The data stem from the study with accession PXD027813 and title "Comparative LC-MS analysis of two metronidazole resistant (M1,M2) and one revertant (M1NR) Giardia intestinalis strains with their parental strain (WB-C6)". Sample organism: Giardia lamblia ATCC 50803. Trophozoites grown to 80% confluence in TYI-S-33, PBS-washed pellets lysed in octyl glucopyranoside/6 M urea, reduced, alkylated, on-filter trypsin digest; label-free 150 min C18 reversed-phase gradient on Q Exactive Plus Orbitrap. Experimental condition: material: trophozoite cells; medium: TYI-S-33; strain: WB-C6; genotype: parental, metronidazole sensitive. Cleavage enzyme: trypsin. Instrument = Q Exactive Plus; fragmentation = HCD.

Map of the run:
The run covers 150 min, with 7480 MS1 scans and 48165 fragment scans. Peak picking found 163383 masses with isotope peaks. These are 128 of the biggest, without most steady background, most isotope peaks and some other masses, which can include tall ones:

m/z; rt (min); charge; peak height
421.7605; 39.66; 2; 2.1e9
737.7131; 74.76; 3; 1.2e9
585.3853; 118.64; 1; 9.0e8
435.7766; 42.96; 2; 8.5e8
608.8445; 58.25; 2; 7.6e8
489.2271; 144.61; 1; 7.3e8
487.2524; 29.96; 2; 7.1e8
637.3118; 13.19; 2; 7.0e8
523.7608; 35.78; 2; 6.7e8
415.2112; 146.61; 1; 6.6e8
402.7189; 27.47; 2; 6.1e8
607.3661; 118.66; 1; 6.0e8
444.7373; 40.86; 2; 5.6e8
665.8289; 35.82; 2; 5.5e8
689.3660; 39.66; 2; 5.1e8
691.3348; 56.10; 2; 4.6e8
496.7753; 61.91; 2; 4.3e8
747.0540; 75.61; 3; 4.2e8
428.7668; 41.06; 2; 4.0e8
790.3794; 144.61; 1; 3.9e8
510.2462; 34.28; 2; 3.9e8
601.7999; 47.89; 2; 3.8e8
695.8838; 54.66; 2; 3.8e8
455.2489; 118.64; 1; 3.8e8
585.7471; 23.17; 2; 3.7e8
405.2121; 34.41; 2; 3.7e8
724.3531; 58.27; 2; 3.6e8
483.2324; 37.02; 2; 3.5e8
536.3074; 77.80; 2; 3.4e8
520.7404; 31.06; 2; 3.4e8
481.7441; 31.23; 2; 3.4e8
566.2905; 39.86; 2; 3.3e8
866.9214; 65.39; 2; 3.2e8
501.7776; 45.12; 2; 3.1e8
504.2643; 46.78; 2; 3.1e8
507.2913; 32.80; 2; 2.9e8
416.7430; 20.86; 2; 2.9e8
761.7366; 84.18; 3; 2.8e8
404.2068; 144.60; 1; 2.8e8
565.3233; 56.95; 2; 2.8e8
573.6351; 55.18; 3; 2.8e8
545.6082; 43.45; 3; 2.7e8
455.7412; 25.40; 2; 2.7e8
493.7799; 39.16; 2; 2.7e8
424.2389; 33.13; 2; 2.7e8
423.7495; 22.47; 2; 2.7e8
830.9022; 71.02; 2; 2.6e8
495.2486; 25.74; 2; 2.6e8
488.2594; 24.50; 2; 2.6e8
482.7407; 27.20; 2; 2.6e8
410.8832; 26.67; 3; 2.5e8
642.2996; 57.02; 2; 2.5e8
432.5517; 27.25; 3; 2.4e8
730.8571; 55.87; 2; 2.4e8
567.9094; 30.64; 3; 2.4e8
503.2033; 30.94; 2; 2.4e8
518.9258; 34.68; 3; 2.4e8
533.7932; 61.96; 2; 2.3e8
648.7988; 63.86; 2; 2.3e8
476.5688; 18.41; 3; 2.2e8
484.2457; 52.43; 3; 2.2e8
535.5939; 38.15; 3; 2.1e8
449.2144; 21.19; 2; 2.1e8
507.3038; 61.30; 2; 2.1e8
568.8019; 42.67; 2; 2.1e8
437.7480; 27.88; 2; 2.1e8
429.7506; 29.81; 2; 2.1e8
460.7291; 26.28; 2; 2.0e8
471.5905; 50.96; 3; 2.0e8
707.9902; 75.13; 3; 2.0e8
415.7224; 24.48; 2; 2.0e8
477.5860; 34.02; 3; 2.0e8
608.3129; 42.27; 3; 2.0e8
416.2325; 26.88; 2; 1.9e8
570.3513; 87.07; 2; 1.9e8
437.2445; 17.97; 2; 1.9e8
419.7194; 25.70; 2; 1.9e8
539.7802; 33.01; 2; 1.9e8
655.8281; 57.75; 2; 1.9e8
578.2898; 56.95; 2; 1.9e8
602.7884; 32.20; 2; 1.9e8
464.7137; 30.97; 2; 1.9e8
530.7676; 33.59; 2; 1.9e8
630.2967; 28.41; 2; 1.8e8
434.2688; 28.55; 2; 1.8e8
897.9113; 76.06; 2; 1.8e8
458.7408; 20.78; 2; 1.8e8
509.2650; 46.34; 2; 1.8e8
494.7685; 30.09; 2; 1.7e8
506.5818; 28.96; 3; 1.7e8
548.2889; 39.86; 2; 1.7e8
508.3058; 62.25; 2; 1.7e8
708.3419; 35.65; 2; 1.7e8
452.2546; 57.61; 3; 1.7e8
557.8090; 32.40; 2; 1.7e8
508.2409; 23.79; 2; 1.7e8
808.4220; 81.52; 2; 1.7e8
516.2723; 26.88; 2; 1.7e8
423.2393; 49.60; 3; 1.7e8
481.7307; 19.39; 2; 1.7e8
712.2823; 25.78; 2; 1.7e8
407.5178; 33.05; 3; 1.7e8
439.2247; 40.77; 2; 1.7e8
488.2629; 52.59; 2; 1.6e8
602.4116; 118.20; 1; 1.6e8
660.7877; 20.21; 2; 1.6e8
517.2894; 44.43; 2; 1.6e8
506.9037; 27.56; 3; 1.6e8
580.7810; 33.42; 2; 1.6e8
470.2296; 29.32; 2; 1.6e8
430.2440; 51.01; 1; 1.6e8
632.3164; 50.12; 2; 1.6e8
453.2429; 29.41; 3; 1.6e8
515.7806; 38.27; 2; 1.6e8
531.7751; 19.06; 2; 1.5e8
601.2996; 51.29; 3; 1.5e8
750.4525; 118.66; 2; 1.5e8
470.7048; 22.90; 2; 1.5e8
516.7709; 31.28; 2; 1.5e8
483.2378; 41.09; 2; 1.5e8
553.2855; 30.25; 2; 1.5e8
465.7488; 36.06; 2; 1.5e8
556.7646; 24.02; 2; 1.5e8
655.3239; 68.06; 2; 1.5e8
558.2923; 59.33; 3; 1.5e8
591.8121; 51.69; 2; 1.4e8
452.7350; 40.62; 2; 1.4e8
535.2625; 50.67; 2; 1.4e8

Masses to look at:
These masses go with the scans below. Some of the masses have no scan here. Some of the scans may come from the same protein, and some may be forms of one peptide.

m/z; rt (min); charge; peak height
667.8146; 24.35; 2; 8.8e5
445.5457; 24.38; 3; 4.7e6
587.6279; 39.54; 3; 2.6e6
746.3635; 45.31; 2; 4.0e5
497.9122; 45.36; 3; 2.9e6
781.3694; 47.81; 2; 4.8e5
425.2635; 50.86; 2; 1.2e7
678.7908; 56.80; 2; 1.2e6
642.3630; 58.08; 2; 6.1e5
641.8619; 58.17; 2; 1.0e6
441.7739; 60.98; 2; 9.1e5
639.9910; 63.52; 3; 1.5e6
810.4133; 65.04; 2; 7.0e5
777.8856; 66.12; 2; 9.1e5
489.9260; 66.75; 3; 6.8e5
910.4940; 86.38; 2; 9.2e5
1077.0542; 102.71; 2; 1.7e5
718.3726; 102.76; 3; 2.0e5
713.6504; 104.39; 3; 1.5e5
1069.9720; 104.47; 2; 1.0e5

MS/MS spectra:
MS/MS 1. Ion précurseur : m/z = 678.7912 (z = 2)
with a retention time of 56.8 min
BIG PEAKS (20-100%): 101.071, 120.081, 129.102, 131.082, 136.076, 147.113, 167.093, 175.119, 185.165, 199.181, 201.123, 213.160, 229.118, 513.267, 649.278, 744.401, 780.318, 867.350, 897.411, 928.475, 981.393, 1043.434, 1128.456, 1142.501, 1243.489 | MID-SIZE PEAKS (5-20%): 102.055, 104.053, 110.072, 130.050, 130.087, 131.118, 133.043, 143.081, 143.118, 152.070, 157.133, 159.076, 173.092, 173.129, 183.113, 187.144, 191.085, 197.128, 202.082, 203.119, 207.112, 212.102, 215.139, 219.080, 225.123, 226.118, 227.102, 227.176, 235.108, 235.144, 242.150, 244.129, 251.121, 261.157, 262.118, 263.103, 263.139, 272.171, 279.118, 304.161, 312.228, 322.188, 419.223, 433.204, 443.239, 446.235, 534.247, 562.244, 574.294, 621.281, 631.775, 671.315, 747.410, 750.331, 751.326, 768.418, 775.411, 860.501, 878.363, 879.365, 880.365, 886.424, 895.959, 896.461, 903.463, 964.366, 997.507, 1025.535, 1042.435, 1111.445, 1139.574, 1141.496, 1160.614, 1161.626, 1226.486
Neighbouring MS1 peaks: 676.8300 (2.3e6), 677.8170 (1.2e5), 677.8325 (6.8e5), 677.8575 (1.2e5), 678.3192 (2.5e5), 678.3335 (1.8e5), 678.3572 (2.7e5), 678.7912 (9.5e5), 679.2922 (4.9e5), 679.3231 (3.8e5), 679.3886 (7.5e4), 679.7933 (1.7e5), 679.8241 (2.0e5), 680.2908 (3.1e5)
Labelled peaks:
- y1, 175.12
- y2, 304.16
- y3, 433.20
- y4, 562.24
- y5, 649.28
- y6, 780.32
- y7, 867.35
- y8, 981.39
- y9, 1128.46
- y10, 1243.49
- b2, 229.12
- y8-NH3, 964.37
- y9-NH3, 1111.45
- a2, 201.12
- imm. E, 102.06
- imm. M, 104.05
- imm. F, 120.08
Candidates, best first:
  IDFNSMSEEER (near certain, 99%)

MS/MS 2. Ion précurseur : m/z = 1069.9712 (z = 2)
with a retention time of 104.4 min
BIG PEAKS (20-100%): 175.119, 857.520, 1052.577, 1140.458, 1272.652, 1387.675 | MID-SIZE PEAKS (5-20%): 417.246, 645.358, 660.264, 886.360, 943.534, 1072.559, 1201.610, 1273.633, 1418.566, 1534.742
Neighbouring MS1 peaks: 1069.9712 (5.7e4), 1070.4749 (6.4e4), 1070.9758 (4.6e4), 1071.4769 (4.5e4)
Labelled peaks:
- y1, 175.12
- y3, 417.25
- y5, 645.36
- y9, 1072.56
- y10, 1201.61
- y11, 1272.65
- y12, 1387.68
- y13, 1534.74
Candidates, best first:
  DSTGDEFDAEENALEVLER (near certain, 99%)

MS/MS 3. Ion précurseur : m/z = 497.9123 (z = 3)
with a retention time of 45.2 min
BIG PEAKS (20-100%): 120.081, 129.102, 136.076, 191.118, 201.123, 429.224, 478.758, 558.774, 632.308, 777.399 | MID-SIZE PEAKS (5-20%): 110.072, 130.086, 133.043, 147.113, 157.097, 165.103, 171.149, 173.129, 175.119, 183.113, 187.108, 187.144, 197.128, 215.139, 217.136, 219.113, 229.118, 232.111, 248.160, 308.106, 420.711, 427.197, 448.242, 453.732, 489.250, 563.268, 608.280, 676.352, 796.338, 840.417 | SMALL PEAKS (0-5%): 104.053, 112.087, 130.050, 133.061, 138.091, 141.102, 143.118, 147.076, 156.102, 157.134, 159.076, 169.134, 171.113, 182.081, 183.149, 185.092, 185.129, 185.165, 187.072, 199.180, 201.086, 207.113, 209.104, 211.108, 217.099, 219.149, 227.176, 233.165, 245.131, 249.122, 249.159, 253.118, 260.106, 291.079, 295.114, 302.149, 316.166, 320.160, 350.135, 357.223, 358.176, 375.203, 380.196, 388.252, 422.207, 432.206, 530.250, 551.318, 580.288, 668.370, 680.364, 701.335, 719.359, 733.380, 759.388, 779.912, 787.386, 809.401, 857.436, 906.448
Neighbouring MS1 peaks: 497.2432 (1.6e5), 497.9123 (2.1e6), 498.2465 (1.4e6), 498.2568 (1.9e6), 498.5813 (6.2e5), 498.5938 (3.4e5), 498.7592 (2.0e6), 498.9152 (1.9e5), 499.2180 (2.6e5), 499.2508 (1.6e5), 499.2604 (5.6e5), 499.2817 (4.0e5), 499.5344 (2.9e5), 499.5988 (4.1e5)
Labelled peaks:
- y1, 175.12
- y3, 432.21
- y7, 857.44
- y7^2+, 429.22
- y8^2+, 478.76
- y9^2+, 558.77
- y10^2+, 632.31
- b2, 229.12
- y7-NH3, 840.42
- y7-NH3^2+, 420.71
- b2-H2O, 211.11
- b3-H2O, 358.18
- a2, 201.12
- internal-VP-CO, 169.13
- internal-VP, 197.13
- internal-C[Carbamidomethyl]V-CO, 232.11
- internal-C[Carbamidomethyl]V, 260.11
- internal-FC[Carbamidomethyl], 308.11
- imm. R-NH3, 112.09
- imm. F, 120.08
- imm. C(cam), 133.04
Candidates, best first:
  EVFC[Carbamidomethyl]VPATRPC[Carbamidomethyl]R (near certain, 98%)

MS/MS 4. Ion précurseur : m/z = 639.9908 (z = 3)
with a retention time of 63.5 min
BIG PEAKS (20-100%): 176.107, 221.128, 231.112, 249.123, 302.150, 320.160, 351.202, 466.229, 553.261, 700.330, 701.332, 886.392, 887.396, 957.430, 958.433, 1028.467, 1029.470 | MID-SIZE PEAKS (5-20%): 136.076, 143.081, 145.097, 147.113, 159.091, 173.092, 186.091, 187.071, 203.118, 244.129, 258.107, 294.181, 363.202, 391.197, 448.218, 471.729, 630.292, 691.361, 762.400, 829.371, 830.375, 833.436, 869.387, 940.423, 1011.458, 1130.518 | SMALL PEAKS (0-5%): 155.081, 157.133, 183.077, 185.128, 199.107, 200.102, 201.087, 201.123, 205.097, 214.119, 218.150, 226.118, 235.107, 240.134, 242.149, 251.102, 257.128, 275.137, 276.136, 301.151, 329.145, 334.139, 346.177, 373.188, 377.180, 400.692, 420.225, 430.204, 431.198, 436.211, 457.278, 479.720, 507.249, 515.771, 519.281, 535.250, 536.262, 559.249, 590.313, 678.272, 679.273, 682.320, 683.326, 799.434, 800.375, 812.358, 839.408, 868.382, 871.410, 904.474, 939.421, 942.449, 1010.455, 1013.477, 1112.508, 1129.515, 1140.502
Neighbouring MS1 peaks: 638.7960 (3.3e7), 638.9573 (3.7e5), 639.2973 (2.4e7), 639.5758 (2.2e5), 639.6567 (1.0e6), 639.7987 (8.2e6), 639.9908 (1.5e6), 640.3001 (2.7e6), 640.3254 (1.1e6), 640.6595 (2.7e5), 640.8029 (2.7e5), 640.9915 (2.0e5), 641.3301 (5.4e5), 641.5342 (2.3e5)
Labelled peaks:
- y1, 147.11
- y2, 218.15
- y5, 519.28
- y6, 590.31
- y7, 691.36
- y8, 762.40
- y9, 833.44
- y10, 904.47
- b8, 800.38
- b8^2+, 400.69
- b9, 871.41
- b9^2+, 436.21
- b10, 942.45
- b10^2+, 471.73
- b11^2+, 507.25
- y2-NH3, 201.12
- y8-NH3^2+, 373.19
- b2-H2O, 240.13
Candidates, best first:
  EKAEAEAAAAAAAATAATEAK picked at isotope +1 (very likely, 90%)

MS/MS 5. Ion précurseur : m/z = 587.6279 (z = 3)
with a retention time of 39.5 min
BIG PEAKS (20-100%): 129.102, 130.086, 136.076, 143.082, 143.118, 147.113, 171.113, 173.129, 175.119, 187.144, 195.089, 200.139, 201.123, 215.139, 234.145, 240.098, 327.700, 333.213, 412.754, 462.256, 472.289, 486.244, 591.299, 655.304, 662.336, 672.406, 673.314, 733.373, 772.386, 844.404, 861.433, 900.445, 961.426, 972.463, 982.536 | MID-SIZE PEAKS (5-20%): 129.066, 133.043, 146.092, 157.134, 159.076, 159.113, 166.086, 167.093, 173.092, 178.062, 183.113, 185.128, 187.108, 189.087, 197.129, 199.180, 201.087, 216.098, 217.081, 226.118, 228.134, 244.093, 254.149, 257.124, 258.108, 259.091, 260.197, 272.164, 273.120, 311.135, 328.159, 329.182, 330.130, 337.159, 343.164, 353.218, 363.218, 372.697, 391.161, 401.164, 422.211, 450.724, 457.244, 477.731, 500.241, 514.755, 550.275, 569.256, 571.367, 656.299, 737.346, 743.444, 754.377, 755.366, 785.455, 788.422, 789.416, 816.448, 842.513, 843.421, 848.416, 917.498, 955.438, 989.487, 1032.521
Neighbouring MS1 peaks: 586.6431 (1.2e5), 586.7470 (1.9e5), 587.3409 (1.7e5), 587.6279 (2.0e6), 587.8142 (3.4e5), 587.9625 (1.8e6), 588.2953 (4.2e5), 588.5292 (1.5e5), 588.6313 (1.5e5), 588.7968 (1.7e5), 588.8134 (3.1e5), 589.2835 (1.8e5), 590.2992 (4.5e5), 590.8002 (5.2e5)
Labelled peaks:
- y1, 147.11
- y2, 234.15
- y3, 333.21
- y4, 462.26
- y5, 591.30
- y6, 662.34
- y7, 733.37
- y8, 861.43
- y9, 989.49
- b2, 200.14
- b3, 329.18
- b4, 457.24
- b6, 673.31
- b6^2+, 337.16
- b7, 772.39
- b8, 900.45
- b8^2+, 450.72
- b9^2+, 514.76
- b10^2+, 550.28
- y1-H2O, 129.10
- y1-NH3, 130.09
- y8-H2O, 843.42
- y8-NH3, 844.40
- y8-H2O^2+, 422.21
- y9-NH3, 972.46
- y9-H2O^2+, 486.24
- b2-NH3, 183.11
- b5-NH3, 569.26
- b6-H2O, 655.30
- b6-H2O^2+, 328.16
- b7-H2O, 754.38
- internal-AEE, 330.13
- internal-AAEE, 401.16
Candidates, best first:
  AKEQESVQQAAEEVSK (near certain, 99%)

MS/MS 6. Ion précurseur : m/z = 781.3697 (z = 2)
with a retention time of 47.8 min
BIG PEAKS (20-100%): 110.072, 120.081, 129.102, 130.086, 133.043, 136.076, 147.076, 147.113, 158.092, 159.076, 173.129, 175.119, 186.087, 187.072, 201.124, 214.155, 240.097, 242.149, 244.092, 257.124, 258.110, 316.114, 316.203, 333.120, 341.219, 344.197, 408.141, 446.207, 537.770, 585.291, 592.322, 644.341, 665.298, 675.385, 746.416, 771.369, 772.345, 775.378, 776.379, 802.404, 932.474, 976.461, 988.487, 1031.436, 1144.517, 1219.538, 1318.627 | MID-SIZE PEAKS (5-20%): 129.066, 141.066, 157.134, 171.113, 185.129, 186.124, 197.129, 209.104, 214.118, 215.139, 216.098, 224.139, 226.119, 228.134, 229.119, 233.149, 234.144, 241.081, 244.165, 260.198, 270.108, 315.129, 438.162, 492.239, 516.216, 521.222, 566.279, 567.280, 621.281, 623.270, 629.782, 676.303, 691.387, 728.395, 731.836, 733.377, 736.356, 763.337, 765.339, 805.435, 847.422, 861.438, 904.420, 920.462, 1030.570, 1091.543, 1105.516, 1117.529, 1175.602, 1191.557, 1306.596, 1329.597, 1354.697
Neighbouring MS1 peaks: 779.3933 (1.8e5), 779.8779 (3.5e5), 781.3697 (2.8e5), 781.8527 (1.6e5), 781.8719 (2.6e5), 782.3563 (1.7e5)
Against scan 5, this peptide measures about 199.14 Da lighter. Recurring here: that scan's y1, y2, y7 and y8. Moved by the same mass: scan 5's b4 to 258.11 (b2 here).
Labelled peaks:
- y1, 147.11
- y2, 234.14
- y7, 733.38
- y8, 861.44
- y11, 1175.60
- b2, 258.11
- y1-H2O, 129.10
- y1-NH3, 130.09
- y6-H2O, 644.34
- b2-H2O, 240.10
- b2-NH3, 241.08
Candidates, best first:
  EQESVQQAAEEVSK (likely, 70%)
  something unlisted (long shot, 30%)

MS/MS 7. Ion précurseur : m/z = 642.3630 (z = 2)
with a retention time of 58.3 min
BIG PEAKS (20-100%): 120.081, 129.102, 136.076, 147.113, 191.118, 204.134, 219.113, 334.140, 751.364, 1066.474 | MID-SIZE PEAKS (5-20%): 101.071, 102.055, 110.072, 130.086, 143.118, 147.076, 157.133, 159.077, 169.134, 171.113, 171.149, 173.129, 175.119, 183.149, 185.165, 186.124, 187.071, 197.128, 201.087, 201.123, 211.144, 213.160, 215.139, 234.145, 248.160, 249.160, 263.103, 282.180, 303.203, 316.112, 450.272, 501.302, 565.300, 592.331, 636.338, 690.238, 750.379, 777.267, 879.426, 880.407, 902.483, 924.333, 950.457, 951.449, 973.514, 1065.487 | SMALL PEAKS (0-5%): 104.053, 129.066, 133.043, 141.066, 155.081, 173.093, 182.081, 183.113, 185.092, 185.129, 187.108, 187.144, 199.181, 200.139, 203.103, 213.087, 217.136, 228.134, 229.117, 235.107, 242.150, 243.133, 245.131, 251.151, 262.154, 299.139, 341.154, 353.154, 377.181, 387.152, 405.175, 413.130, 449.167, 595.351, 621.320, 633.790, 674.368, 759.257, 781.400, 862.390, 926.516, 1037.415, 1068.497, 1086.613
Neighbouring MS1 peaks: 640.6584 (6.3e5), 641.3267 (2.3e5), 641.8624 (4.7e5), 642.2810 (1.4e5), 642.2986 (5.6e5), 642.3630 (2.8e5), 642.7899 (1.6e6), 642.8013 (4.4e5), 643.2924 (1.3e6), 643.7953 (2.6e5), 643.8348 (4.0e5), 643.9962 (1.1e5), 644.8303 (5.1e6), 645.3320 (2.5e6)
Labelled peaks:
- y1, 147.11
- y2, 234.15
- y5, 501.30
- y9, 902.48
- y10, 973.51
- y12^2+, 592.33
- b2, 197.13
- y1-H2O, 129.10
- y1-NH3, 130.09
- a2, 169.13
- imm. C(cam), 133.04
Candidates, best first:
  VPLAGC[Carbamidomethyl]AIGPISK picked at isotope +1 (likely, 75%)
  something unlisted (long shot, 25%)

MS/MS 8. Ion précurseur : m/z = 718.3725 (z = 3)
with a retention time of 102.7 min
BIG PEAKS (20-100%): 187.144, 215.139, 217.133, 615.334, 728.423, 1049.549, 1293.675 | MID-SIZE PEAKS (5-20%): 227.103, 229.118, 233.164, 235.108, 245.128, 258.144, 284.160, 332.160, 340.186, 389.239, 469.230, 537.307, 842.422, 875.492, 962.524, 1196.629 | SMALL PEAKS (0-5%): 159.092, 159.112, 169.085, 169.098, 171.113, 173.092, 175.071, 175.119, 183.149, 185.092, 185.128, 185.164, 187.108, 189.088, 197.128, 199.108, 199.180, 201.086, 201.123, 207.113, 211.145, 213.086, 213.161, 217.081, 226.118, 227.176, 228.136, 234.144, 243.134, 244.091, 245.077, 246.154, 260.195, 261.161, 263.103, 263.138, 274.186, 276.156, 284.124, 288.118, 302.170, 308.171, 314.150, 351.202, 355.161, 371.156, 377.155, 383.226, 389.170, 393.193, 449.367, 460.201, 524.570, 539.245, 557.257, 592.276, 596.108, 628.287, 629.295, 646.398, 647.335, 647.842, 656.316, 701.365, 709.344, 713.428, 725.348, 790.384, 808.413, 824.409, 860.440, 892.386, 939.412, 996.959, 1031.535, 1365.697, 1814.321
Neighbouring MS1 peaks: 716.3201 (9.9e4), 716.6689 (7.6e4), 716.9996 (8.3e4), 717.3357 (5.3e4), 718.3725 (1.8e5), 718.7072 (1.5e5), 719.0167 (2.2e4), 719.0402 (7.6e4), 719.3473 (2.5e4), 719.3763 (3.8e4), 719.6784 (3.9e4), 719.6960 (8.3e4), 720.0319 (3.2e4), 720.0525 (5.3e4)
Labelled peaks:
- y2, 276.16
- y3, 389.24
- y5, 615.33
- y5^2+, 308.17
- y6, 728.42
- y7, 875.49
- y8, 962.52
- y9, 1049.55
- y10, 1196.63
- y11, 1293.68
- y11^2+, 647.34
- b2, 215.14
- b3, 302.17
- b9, 860.44
- y2-H2O, 258.14
- y9-H2O, 1031.54
- b2-H2O, 197.13
- b3-H2O, 284.16
- b4-H2O, 383.23
- b9-H2O, 842.42
- a2, 187.14
- internal-SV-CO, 159.11
- internal-AP, 169.10
- internal-VA, 171.11
- internal-AT, 173.09
- internal-SS, 175.07
- internal-IP-CO, 183.15
- internal-SV, 187.11
- internal-TS, 189.09
- internal-PE-CO, 199.11
- internal-EA, 201.09
- internal-IS, 201.12
- internal-FS-CO, 207.11
- internal-IP, 211.15
- internal-SE, 217.08
- internal-PF-CO, 217.13
- internal-PE, 227.10
- internal-FI-CO, 233.16
- internal-FS, 235.11
- internal-EI, 243.13
- internal-PF, 245.13
- internal-FI, 261.16
- internal-SEA, 288.12
- internal-PFS-H2O, 314.15
- internal-PFS, 332.16
- internal-IPE, 340.19
- internal-ATSE, 389.17
- internal-PEIE, 469.23
- y11^2+ isotope, 647.84
Candidates, best first:
  TISVATSEAPFSSFIPEIEK (near certain, 99%)

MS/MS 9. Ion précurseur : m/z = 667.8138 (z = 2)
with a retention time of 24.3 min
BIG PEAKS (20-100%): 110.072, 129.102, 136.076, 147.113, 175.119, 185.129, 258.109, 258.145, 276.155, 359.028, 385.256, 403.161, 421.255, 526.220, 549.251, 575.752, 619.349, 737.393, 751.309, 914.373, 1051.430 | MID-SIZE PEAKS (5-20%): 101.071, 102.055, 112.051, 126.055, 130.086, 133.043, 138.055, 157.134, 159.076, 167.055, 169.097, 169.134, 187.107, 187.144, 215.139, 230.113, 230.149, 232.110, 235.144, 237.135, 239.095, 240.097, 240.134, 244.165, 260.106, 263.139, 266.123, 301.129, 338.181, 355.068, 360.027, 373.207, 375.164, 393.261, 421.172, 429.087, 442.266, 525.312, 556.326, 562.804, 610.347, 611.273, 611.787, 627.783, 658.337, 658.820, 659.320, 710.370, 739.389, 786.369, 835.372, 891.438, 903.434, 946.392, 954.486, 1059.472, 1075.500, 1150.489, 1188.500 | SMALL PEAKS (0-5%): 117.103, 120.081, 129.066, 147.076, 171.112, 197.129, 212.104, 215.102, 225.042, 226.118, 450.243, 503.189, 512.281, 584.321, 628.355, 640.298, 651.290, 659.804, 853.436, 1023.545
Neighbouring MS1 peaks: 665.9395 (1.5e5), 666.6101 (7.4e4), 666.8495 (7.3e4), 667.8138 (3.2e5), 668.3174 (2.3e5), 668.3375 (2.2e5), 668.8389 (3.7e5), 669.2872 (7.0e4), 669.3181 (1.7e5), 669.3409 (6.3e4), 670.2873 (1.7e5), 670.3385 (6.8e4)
Labelled peaks:
- y1, 147.11
- y2, 276.16
- y5, 549.25
- y7, 751.31
- y8, 914.37
- y9, 1051.43
- y9^2+, 526.22
- y10, 1150.49
- y10^2+, 575.75
- y11^2+, 611.27
- b2, 185.13
- b4, 421.26
- b5, 584.32
- b7, 786.37
- b10, 1059.47
- y1-H2O, 129.10
- y1-NH3, 130.09
- y2-H2O, 258.15
- a2, 157.13
- a4, 393.26
- a5, 556.33
- internal-AV, 171.11
- internal-VH, 237.14
- internal-HY, 301.13
- internal-HYSD, 503.19
- imm. E, 102.06
- imm. H, 110.07
- imm. Y, 136.08
Candidates, best first:
  IAVHYSDSGEEK (near certain, 99%)

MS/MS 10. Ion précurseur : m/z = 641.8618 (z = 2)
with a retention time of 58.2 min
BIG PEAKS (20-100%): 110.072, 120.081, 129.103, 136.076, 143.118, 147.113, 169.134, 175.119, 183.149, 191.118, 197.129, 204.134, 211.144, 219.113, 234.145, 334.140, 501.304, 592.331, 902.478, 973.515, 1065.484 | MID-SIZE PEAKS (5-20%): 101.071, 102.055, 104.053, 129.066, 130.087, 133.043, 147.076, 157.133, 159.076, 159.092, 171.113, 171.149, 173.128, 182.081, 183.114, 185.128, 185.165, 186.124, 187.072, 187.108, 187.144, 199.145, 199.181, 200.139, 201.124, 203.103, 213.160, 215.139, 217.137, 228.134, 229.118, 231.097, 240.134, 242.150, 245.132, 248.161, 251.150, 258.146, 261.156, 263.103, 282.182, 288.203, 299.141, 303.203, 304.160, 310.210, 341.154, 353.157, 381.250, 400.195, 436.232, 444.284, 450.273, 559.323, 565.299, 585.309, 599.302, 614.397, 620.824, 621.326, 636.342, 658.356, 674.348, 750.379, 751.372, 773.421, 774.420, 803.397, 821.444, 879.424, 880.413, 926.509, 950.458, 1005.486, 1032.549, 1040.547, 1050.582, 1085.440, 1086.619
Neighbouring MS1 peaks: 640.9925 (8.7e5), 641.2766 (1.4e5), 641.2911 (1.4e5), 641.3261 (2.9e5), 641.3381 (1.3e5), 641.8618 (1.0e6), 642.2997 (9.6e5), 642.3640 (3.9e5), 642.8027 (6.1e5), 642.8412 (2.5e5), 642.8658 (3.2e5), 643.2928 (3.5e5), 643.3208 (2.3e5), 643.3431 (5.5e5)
Labelled peaks:
- y1, 147.11
- y2, 234.15
- y4, 444.28
- y5, 501.30
- y9, 902.48
- y10, 973.52
- y12^2+, 592.33
- b2, 197.13
- b3, 310.21
- b4, 381.25
- y1-H2O, 129.10
- y1-NH3, 130.09
- b9-H2O, 821.44
- a2, 169.13
- imm. C(cam), 133.04
Candidates, best first:
  VPLAGC[Carbamidomethyl]AIGPISK (near certain, 99%)
Looks chimeric with: AFDAENADFVGK/2 at m/z 642.30, with y2 204.13, b2 219.11, y3 303.20, b3 334.14, y4 450.27, y5 565.30, y7 750.38, y8 879.42, y9 950.46, y10 1065.48

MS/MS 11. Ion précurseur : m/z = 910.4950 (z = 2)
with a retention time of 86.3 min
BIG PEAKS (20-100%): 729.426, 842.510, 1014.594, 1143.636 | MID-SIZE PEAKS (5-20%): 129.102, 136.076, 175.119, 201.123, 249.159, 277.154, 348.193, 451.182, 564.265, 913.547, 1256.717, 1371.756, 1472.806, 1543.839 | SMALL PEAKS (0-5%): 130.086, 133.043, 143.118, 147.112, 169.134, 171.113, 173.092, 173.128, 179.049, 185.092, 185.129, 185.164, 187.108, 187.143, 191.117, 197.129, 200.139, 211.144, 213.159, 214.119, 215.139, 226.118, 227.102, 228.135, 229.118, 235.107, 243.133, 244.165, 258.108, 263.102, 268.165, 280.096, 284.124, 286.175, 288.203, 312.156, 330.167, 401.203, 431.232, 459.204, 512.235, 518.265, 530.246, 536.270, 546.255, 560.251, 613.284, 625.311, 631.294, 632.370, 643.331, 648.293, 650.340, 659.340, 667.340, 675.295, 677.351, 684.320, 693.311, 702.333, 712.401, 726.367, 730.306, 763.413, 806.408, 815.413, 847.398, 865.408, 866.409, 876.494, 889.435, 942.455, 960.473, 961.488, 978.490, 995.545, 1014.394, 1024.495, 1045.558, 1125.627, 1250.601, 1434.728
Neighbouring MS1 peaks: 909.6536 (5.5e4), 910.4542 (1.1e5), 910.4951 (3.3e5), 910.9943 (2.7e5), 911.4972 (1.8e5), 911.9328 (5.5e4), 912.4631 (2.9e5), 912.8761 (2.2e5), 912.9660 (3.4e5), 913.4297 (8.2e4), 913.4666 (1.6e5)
Labelled peaks:
- y1, 175.12
- y2, 288.20
- y6, 632.37
- y7, 729.43
- y8, 842.51
- y9, 913.55
- y10, 1014.59
- y11, 1143.64
- y12, 1256.72
- y13, 1371.76
- y14, 1472.81
- y15, 1543.84
- b2, 277.15
- b3, 348.19
- b5, 564.27
- b6, 677.35
- b9, 978.49
- y7-NH3, 712.40
- y11-H2O, 1125.63
- y15-H2O^2+, 763.41
- b4-H2O, 431.23
- b5-H2O, 546.26
- b6-H2O, 659.34
- b8-H2O, 889.44
- b9-H2O, 960.47
- a2, 249.16
- a5, 536.27
- internal-AT, 173.09
- internal-TV-CO, 173.13
- internal-AI, 185.13
- internal-VL-CO, 185.16
- internal-TV, 201.12
- internal-IP, 211.14
- internal-VL, 213.16
- internal-LE-CO, 215.14
- internal-DL, 229.12
- internal-YA, 235.11
- internal-LE, 243.13
- internal-IPG, 268.17
- internal-TAI, 286.18
- internal-TDL-H2O, 312.16
- internal-TDL, 330.17
- internal-ATDL, 401.20
- internal-YATD, 451.18
- imm. Y, 136.08
Candidates, best first:
  IYATDLETAIPGSTVLR (near certain, 99%)

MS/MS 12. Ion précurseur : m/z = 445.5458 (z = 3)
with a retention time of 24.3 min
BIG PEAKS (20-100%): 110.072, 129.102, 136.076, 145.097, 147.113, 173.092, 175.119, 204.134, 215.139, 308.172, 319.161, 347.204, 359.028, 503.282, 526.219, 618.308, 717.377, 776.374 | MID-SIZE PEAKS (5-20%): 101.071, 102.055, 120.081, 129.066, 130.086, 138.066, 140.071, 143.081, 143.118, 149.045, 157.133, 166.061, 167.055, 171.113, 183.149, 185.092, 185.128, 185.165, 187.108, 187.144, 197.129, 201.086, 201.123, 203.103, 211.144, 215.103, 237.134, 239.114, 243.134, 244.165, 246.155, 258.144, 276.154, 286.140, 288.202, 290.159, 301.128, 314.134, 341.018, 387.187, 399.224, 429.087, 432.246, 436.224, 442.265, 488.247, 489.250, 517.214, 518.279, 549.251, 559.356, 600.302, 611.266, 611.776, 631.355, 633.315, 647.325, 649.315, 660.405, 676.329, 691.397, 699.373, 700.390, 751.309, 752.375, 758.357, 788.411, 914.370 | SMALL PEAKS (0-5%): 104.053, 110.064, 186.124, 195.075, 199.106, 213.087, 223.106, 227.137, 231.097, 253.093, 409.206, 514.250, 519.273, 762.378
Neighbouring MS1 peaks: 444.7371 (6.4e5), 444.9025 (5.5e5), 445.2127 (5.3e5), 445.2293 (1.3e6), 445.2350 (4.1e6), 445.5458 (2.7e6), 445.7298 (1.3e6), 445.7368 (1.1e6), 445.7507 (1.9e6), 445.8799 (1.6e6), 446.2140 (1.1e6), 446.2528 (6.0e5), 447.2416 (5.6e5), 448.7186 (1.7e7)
Same neutral mass as scan 9, at another charge and at about the same time. The peaks in common include scan 9's b2, y1, y2, y5, y7, y8, y9^2+ and y11^2+.
Labelled peaks:
- y1, 147.11
- y2, 276.15
- y3^2+, 203.10
- y5, 549.25
- y7, 751.31
- y8, 914.37
- y9^2+, 526.22
- y11^2+, 611.27
- b2, 185.13
- y1-H2O, 129.10
- y1-NH3, 130.09
- y2-H2O, 258.14
- y3-H2O, 387.19
- y9-H2O^2+, 517.21
- a2, 157.13
- internal-AVH, 308.17
- imm. E, 102.06
- imm. H, 110.07
- imm. Y, 136.08
Candidates, best first:
  IAVHYSDSGEEK (near certain, 99%)

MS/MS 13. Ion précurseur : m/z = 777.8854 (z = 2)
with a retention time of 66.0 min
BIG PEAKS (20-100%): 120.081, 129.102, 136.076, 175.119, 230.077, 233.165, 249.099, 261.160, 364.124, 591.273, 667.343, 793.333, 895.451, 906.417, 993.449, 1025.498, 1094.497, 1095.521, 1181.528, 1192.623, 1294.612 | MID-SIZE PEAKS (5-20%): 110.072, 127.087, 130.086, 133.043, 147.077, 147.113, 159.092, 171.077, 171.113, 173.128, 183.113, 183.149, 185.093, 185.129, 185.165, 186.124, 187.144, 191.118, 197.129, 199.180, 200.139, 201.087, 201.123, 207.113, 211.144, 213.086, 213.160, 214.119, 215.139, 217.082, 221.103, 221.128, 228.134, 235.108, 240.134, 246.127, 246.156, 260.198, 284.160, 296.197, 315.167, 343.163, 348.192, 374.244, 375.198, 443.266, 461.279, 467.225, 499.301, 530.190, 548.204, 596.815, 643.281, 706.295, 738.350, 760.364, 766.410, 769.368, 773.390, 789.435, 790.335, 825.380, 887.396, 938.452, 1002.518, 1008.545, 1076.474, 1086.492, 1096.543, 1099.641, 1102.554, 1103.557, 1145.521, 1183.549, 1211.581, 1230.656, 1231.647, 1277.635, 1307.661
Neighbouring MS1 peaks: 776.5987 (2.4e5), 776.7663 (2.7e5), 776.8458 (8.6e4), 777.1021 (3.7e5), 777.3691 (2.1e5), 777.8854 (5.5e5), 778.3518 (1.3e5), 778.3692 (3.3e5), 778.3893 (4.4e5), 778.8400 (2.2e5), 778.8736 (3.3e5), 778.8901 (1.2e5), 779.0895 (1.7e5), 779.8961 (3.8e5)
Labelled peaks:
- y1, 175.12
- y2, 246.16
- y3, 375.20
- y5, 591.27
- y6, 706.30
- y7, 793.33
- y8, 906.42
- y9, 993.45
- y10, 1094.50
- y11, 1181.53
- y12, 1294.61
- b2, 261.16
- b3, 374.24
- b4, 461.28
- b4-H2O, 443.27
- a2, 233.17
- prec-NH3^2+, 769.37
- internal-FLS, 348.19
- imm. F, 120.08
Candidates, best first:
  IFLSTSLSDSEEAR (near certain, 99%)

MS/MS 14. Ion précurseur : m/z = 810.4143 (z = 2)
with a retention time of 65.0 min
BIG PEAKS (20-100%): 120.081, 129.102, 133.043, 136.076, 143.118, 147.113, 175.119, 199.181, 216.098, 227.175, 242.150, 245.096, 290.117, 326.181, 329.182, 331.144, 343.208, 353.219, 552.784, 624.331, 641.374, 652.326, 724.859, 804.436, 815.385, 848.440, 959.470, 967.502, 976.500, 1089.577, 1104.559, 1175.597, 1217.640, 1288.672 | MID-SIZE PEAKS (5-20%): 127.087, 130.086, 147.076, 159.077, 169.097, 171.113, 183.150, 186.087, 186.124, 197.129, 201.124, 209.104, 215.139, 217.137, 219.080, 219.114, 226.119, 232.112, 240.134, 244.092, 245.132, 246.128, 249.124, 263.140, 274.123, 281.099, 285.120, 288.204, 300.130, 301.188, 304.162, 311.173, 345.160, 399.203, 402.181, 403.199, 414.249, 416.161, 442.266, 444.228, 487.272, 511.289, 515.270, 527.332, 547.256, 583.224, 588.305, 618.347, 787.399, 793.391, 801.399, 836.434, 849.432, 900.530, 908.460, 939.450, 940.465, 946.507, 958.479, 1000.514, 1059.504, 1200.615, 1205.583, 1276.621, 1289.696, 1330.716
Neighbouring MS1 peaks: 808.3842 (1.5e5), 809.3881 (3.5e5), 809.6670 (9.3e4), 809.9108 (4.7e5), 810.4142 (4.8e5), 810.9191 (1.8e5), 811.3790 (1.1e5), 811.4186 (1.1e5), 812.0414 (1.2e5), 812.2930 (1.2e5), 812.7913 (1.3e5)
Labelled peaks:
- y1, 147.11
- y5, 618.35
- y7, 848.44
- y8, 976.50
- y9, 1089.58
- y10, 1217.64
- y11, 1330.72
- b2, 159.08
- b3, 290.12
- b4, 403.20
- y1-H2O, 129.10
- y1-NH3, 130.09
- y8-H2O, 958.48
- y8-NH3, 959.47
- y10-NH3, 1200.62
Candidates, best first:
  SAMLQLQTETQEIK (very likely, 90%)
Looks chimeric with: GLC[Carbamidomethyl]IAHYYNLAPAR/2 at m/z 809.91, with b2 171.11, y1 175.12, b3 331.14, y3 343.21, y4 414.25, b4 444.23, y5 527.33, y6 641.37, b6 652.33, y7 804.44, b7 815.39, y8 967.50, y9 1104.56, y10 1175.60, b10 1205.58, b11 1276.62

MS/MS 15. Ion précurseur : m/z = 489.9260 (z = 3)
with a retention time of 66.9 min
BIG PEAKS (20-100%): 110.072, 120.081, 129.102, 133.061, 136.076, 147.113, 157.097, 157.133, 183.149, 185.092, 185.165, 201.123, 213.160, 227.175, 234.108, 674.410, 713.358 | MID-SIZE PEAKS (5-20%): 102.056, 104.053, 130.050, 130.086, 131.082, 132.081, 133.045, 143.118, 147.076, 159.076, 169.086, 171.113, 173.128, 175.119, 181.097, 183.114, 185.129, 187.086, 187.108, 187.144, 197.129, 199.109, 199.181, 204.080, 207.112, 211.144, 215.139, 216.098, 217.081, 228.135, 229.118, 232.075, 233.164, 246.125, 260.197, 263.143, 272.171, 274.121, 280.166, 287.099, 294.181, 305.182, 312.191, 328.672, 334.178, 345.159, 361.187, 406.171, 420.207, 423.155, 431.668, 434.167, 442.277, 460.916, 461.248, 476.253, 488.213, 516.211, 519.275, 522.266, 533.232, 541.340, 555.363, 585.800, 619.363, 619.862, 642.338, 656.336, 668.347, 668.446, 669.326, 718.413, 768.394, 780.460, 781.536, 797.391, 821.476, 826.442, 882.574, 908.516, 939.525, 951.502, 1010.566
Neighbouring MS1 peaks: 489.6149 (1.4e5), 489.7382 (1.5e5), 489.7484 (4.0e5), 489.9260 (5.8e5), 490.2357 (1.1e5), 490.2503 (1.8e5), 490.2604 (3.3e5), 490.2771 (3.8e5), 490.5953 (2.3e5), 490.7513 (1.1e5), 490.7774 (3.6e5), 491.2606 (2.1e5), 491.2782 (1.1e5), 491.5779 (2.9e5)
Labelled peaks:
- y1, 147.11
- y3, 305.18
- y4, 420.21
- y5, 519.28
- y6, 656.34
- y6^2+, 328.67
- y7, 713.36
- y8, 826.44
- y9, 939.53
- y10, 1010.57
- y11^2+, 585.80
- y13^3+, 460.92
- b2, 185.09
- y1-H2O, 129.10
- y1-NH3, 130.09
- y2-NH3, 187.11
- b3-H2O, 280.17
- a2, 157.10
- imm. H, 110.07
- imm. C(cam), 133.05
- y13^3+ isotope, 461.25
Candidates, best first:
  SPIC[Carbamidomethyl]AILGHVDTGK (near certain, 99%)

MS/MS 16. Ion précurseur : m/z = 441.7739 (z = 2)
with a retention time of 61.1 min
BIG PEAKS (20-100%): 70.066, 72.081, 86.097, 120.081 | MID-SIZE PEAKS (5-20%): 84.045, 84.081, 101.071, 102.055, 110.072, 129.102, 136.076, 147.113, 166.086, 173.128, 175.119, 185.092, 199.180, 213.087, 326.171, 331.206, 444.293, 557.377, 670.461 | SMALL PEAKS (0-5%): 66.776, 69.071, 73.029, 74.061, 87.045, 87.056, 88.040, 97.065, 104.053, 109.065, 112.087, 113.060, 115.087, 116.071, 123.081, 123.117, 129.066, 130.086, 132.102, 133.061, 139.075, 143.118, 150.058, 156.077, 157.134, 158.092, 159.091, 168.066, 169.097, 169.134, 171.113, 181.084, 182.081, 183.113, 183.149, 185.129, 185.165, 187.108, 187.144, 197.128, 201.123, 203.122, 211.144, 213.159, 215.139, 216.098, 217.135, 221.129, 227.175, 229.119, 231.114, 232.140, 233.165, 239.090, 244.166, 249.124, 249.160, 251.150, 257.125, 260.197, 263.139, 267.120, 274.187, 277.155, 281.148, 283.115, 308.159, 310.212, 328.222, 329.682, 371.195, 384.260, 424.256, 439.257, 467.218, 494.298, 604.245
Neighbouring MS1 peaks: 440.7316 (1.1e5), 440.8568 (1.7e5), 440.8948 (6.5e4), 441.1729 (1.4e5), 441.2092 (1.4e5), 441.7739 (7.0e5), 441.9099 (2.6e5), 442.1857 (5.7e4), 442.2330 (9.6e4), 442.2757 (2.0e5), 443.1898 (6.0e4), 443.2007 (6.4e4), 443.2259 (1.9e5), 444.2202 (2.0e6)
Labelled peaks:
- y1, 175.12
- y2, 274.19
- y3, 331.21
- y4, 444.29
- y5, 557.38
- y6, 670.46
- y7^2+, 384.26
- b2, 213.09
- b3, 326.17
- b4, 439.26
- y1-NH3, 158.09
- b3-H2O, 308.16
- a1, 88.04
- a2, 185.09
- internal-IG-CO, 143.12
- internal-IG, 171.11
- internal-PL-CO, 183.15
- internal-LI-CO, 199.18
- internal-PL, 211.14
- internal-LI, 227.18
- imm. P, 70.07
- imm. V, 72.08
- imm. L/I, 86.10
- imm. R-NH3, 112.09
Candidates, best first:
  DPLIIGVR (near certain, 99%)

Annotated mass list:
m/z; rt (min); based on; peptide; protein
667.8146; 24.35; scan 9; IAVHYSDSGEEK; Eukaryotic translation initiation factor 5B (A8BUL3)
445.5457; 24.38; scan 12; IAVHYSDSGEEK; Eukaryotic translation initiation factor 5B (A8BUL3)
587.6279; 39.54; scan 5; AKEQESVQQAAEEVSK; Eukaryotic translation initiation factor 5B (A8BUL3)
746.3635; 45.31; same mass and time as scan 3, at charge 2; EVFC[Carbamidomethyl]VPATRPC[Carbamidomethyl]R; Translation initiation inhibitor (A0ABF7PHF2)
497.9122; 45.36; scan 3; EVFC[Carbamidomethyl]VPATRPC[Carbamidomethyl]R; Translation initiation inhibitor (A0ABF7PHF2)
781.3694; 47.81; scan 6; EQESVQQAAEEVSK (uncertain); Eukaryotic translation initiation factor 5B (A8BUL3), if the peptide is right
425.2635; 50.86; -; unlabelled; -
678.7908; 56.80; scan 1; IDFNSMSEEER; Eukaryotic translation initiation factor 5B (A8BUL3)
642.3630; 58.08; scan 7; VPLAGC[Carbamidomethyl]AIGPISK picked at isotope +1 (uncertain); Eukaryotic translation initiation factor 5B (A8BUL3), if the peptide is right
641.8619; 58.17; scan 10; VPLAGC[Carbamidomethyl]AIGPISK; Eukaryotic translation initiation factor 5B (A8BUL3)
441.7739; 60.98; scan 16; DPLIIGVR; Eukaryotic translation initiation factor 5B (A8BUL3)
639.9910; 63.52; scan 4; EKAEAEAAAAAAAATAATEAK picked at isotope +1; Eukaryotic translation initiation factor 5B (A8BUL3)
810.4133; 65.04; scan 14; SAMLQLQTETQEIK; Vesicle-trafficking protein SEC22b (A0A644F5E3)
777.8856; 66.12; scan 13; IFLSTSLSDSEEAR; Translation initiation inhibitor (A0ABF7PHF2)
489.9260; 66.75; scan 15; SPIC[Carbamidomethyl]AILGHVDTGK; Eukaryotic translation initiation factor 5B (A8BUL3)
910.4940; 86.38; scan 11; IYATDLETAIPGSTVLR; Eukaryotic translation initiation factor 5B (A8BUL3)
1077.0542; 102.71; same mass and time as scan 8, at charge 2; TISVATSEAPFSSFIPEIEK; Vesicle-trafficking protein SEC22b (A0A644F5E3)
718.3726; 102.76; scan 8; TISVATSEAPFSSFIPEIEK; Vesicle-trafficking protein SEC22b (A0A644F5E3)
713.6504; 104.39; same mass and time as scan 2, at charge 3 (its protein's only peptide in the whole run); DSTGDEFDAEENALEVLER; Qa-SNARE 4 (A8BIH0) (rests on one peptide)
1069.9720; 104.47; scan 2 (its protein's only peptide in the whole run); DSTGDEFDAEENALEVLER; Qa-SNARE 4 (A8BIH0) (rests on one peptide)

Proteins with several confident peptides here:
- Scans 1, 4, 5, 9, 10, 11, 12, 15 and 16: 8 peptides of Eukaryotic translation initiation factor 5B (GL50803_00115239, A8BUL3). These scans cover residues 70-90, 186-196, 230-245, 310-323, 547-558, 638-654, 710-722 and 812-819 of its 926 residues. Scans 6 and 7 may belong here too.
- Scans 3 and 13: 2 peptides of Translation initiation inhibitor (GL50803_14299, A0ABF7PHF2). These scans cover residues 87-100 and 107-118 of its 141 residues.
- Scans 8 and 14: 2 peptides of Vesicle-trafficking protein SEC22b (GL50803_009489, A0A644F5E3). These scans cover residues 98-117 and 126-139 of its 210 residues.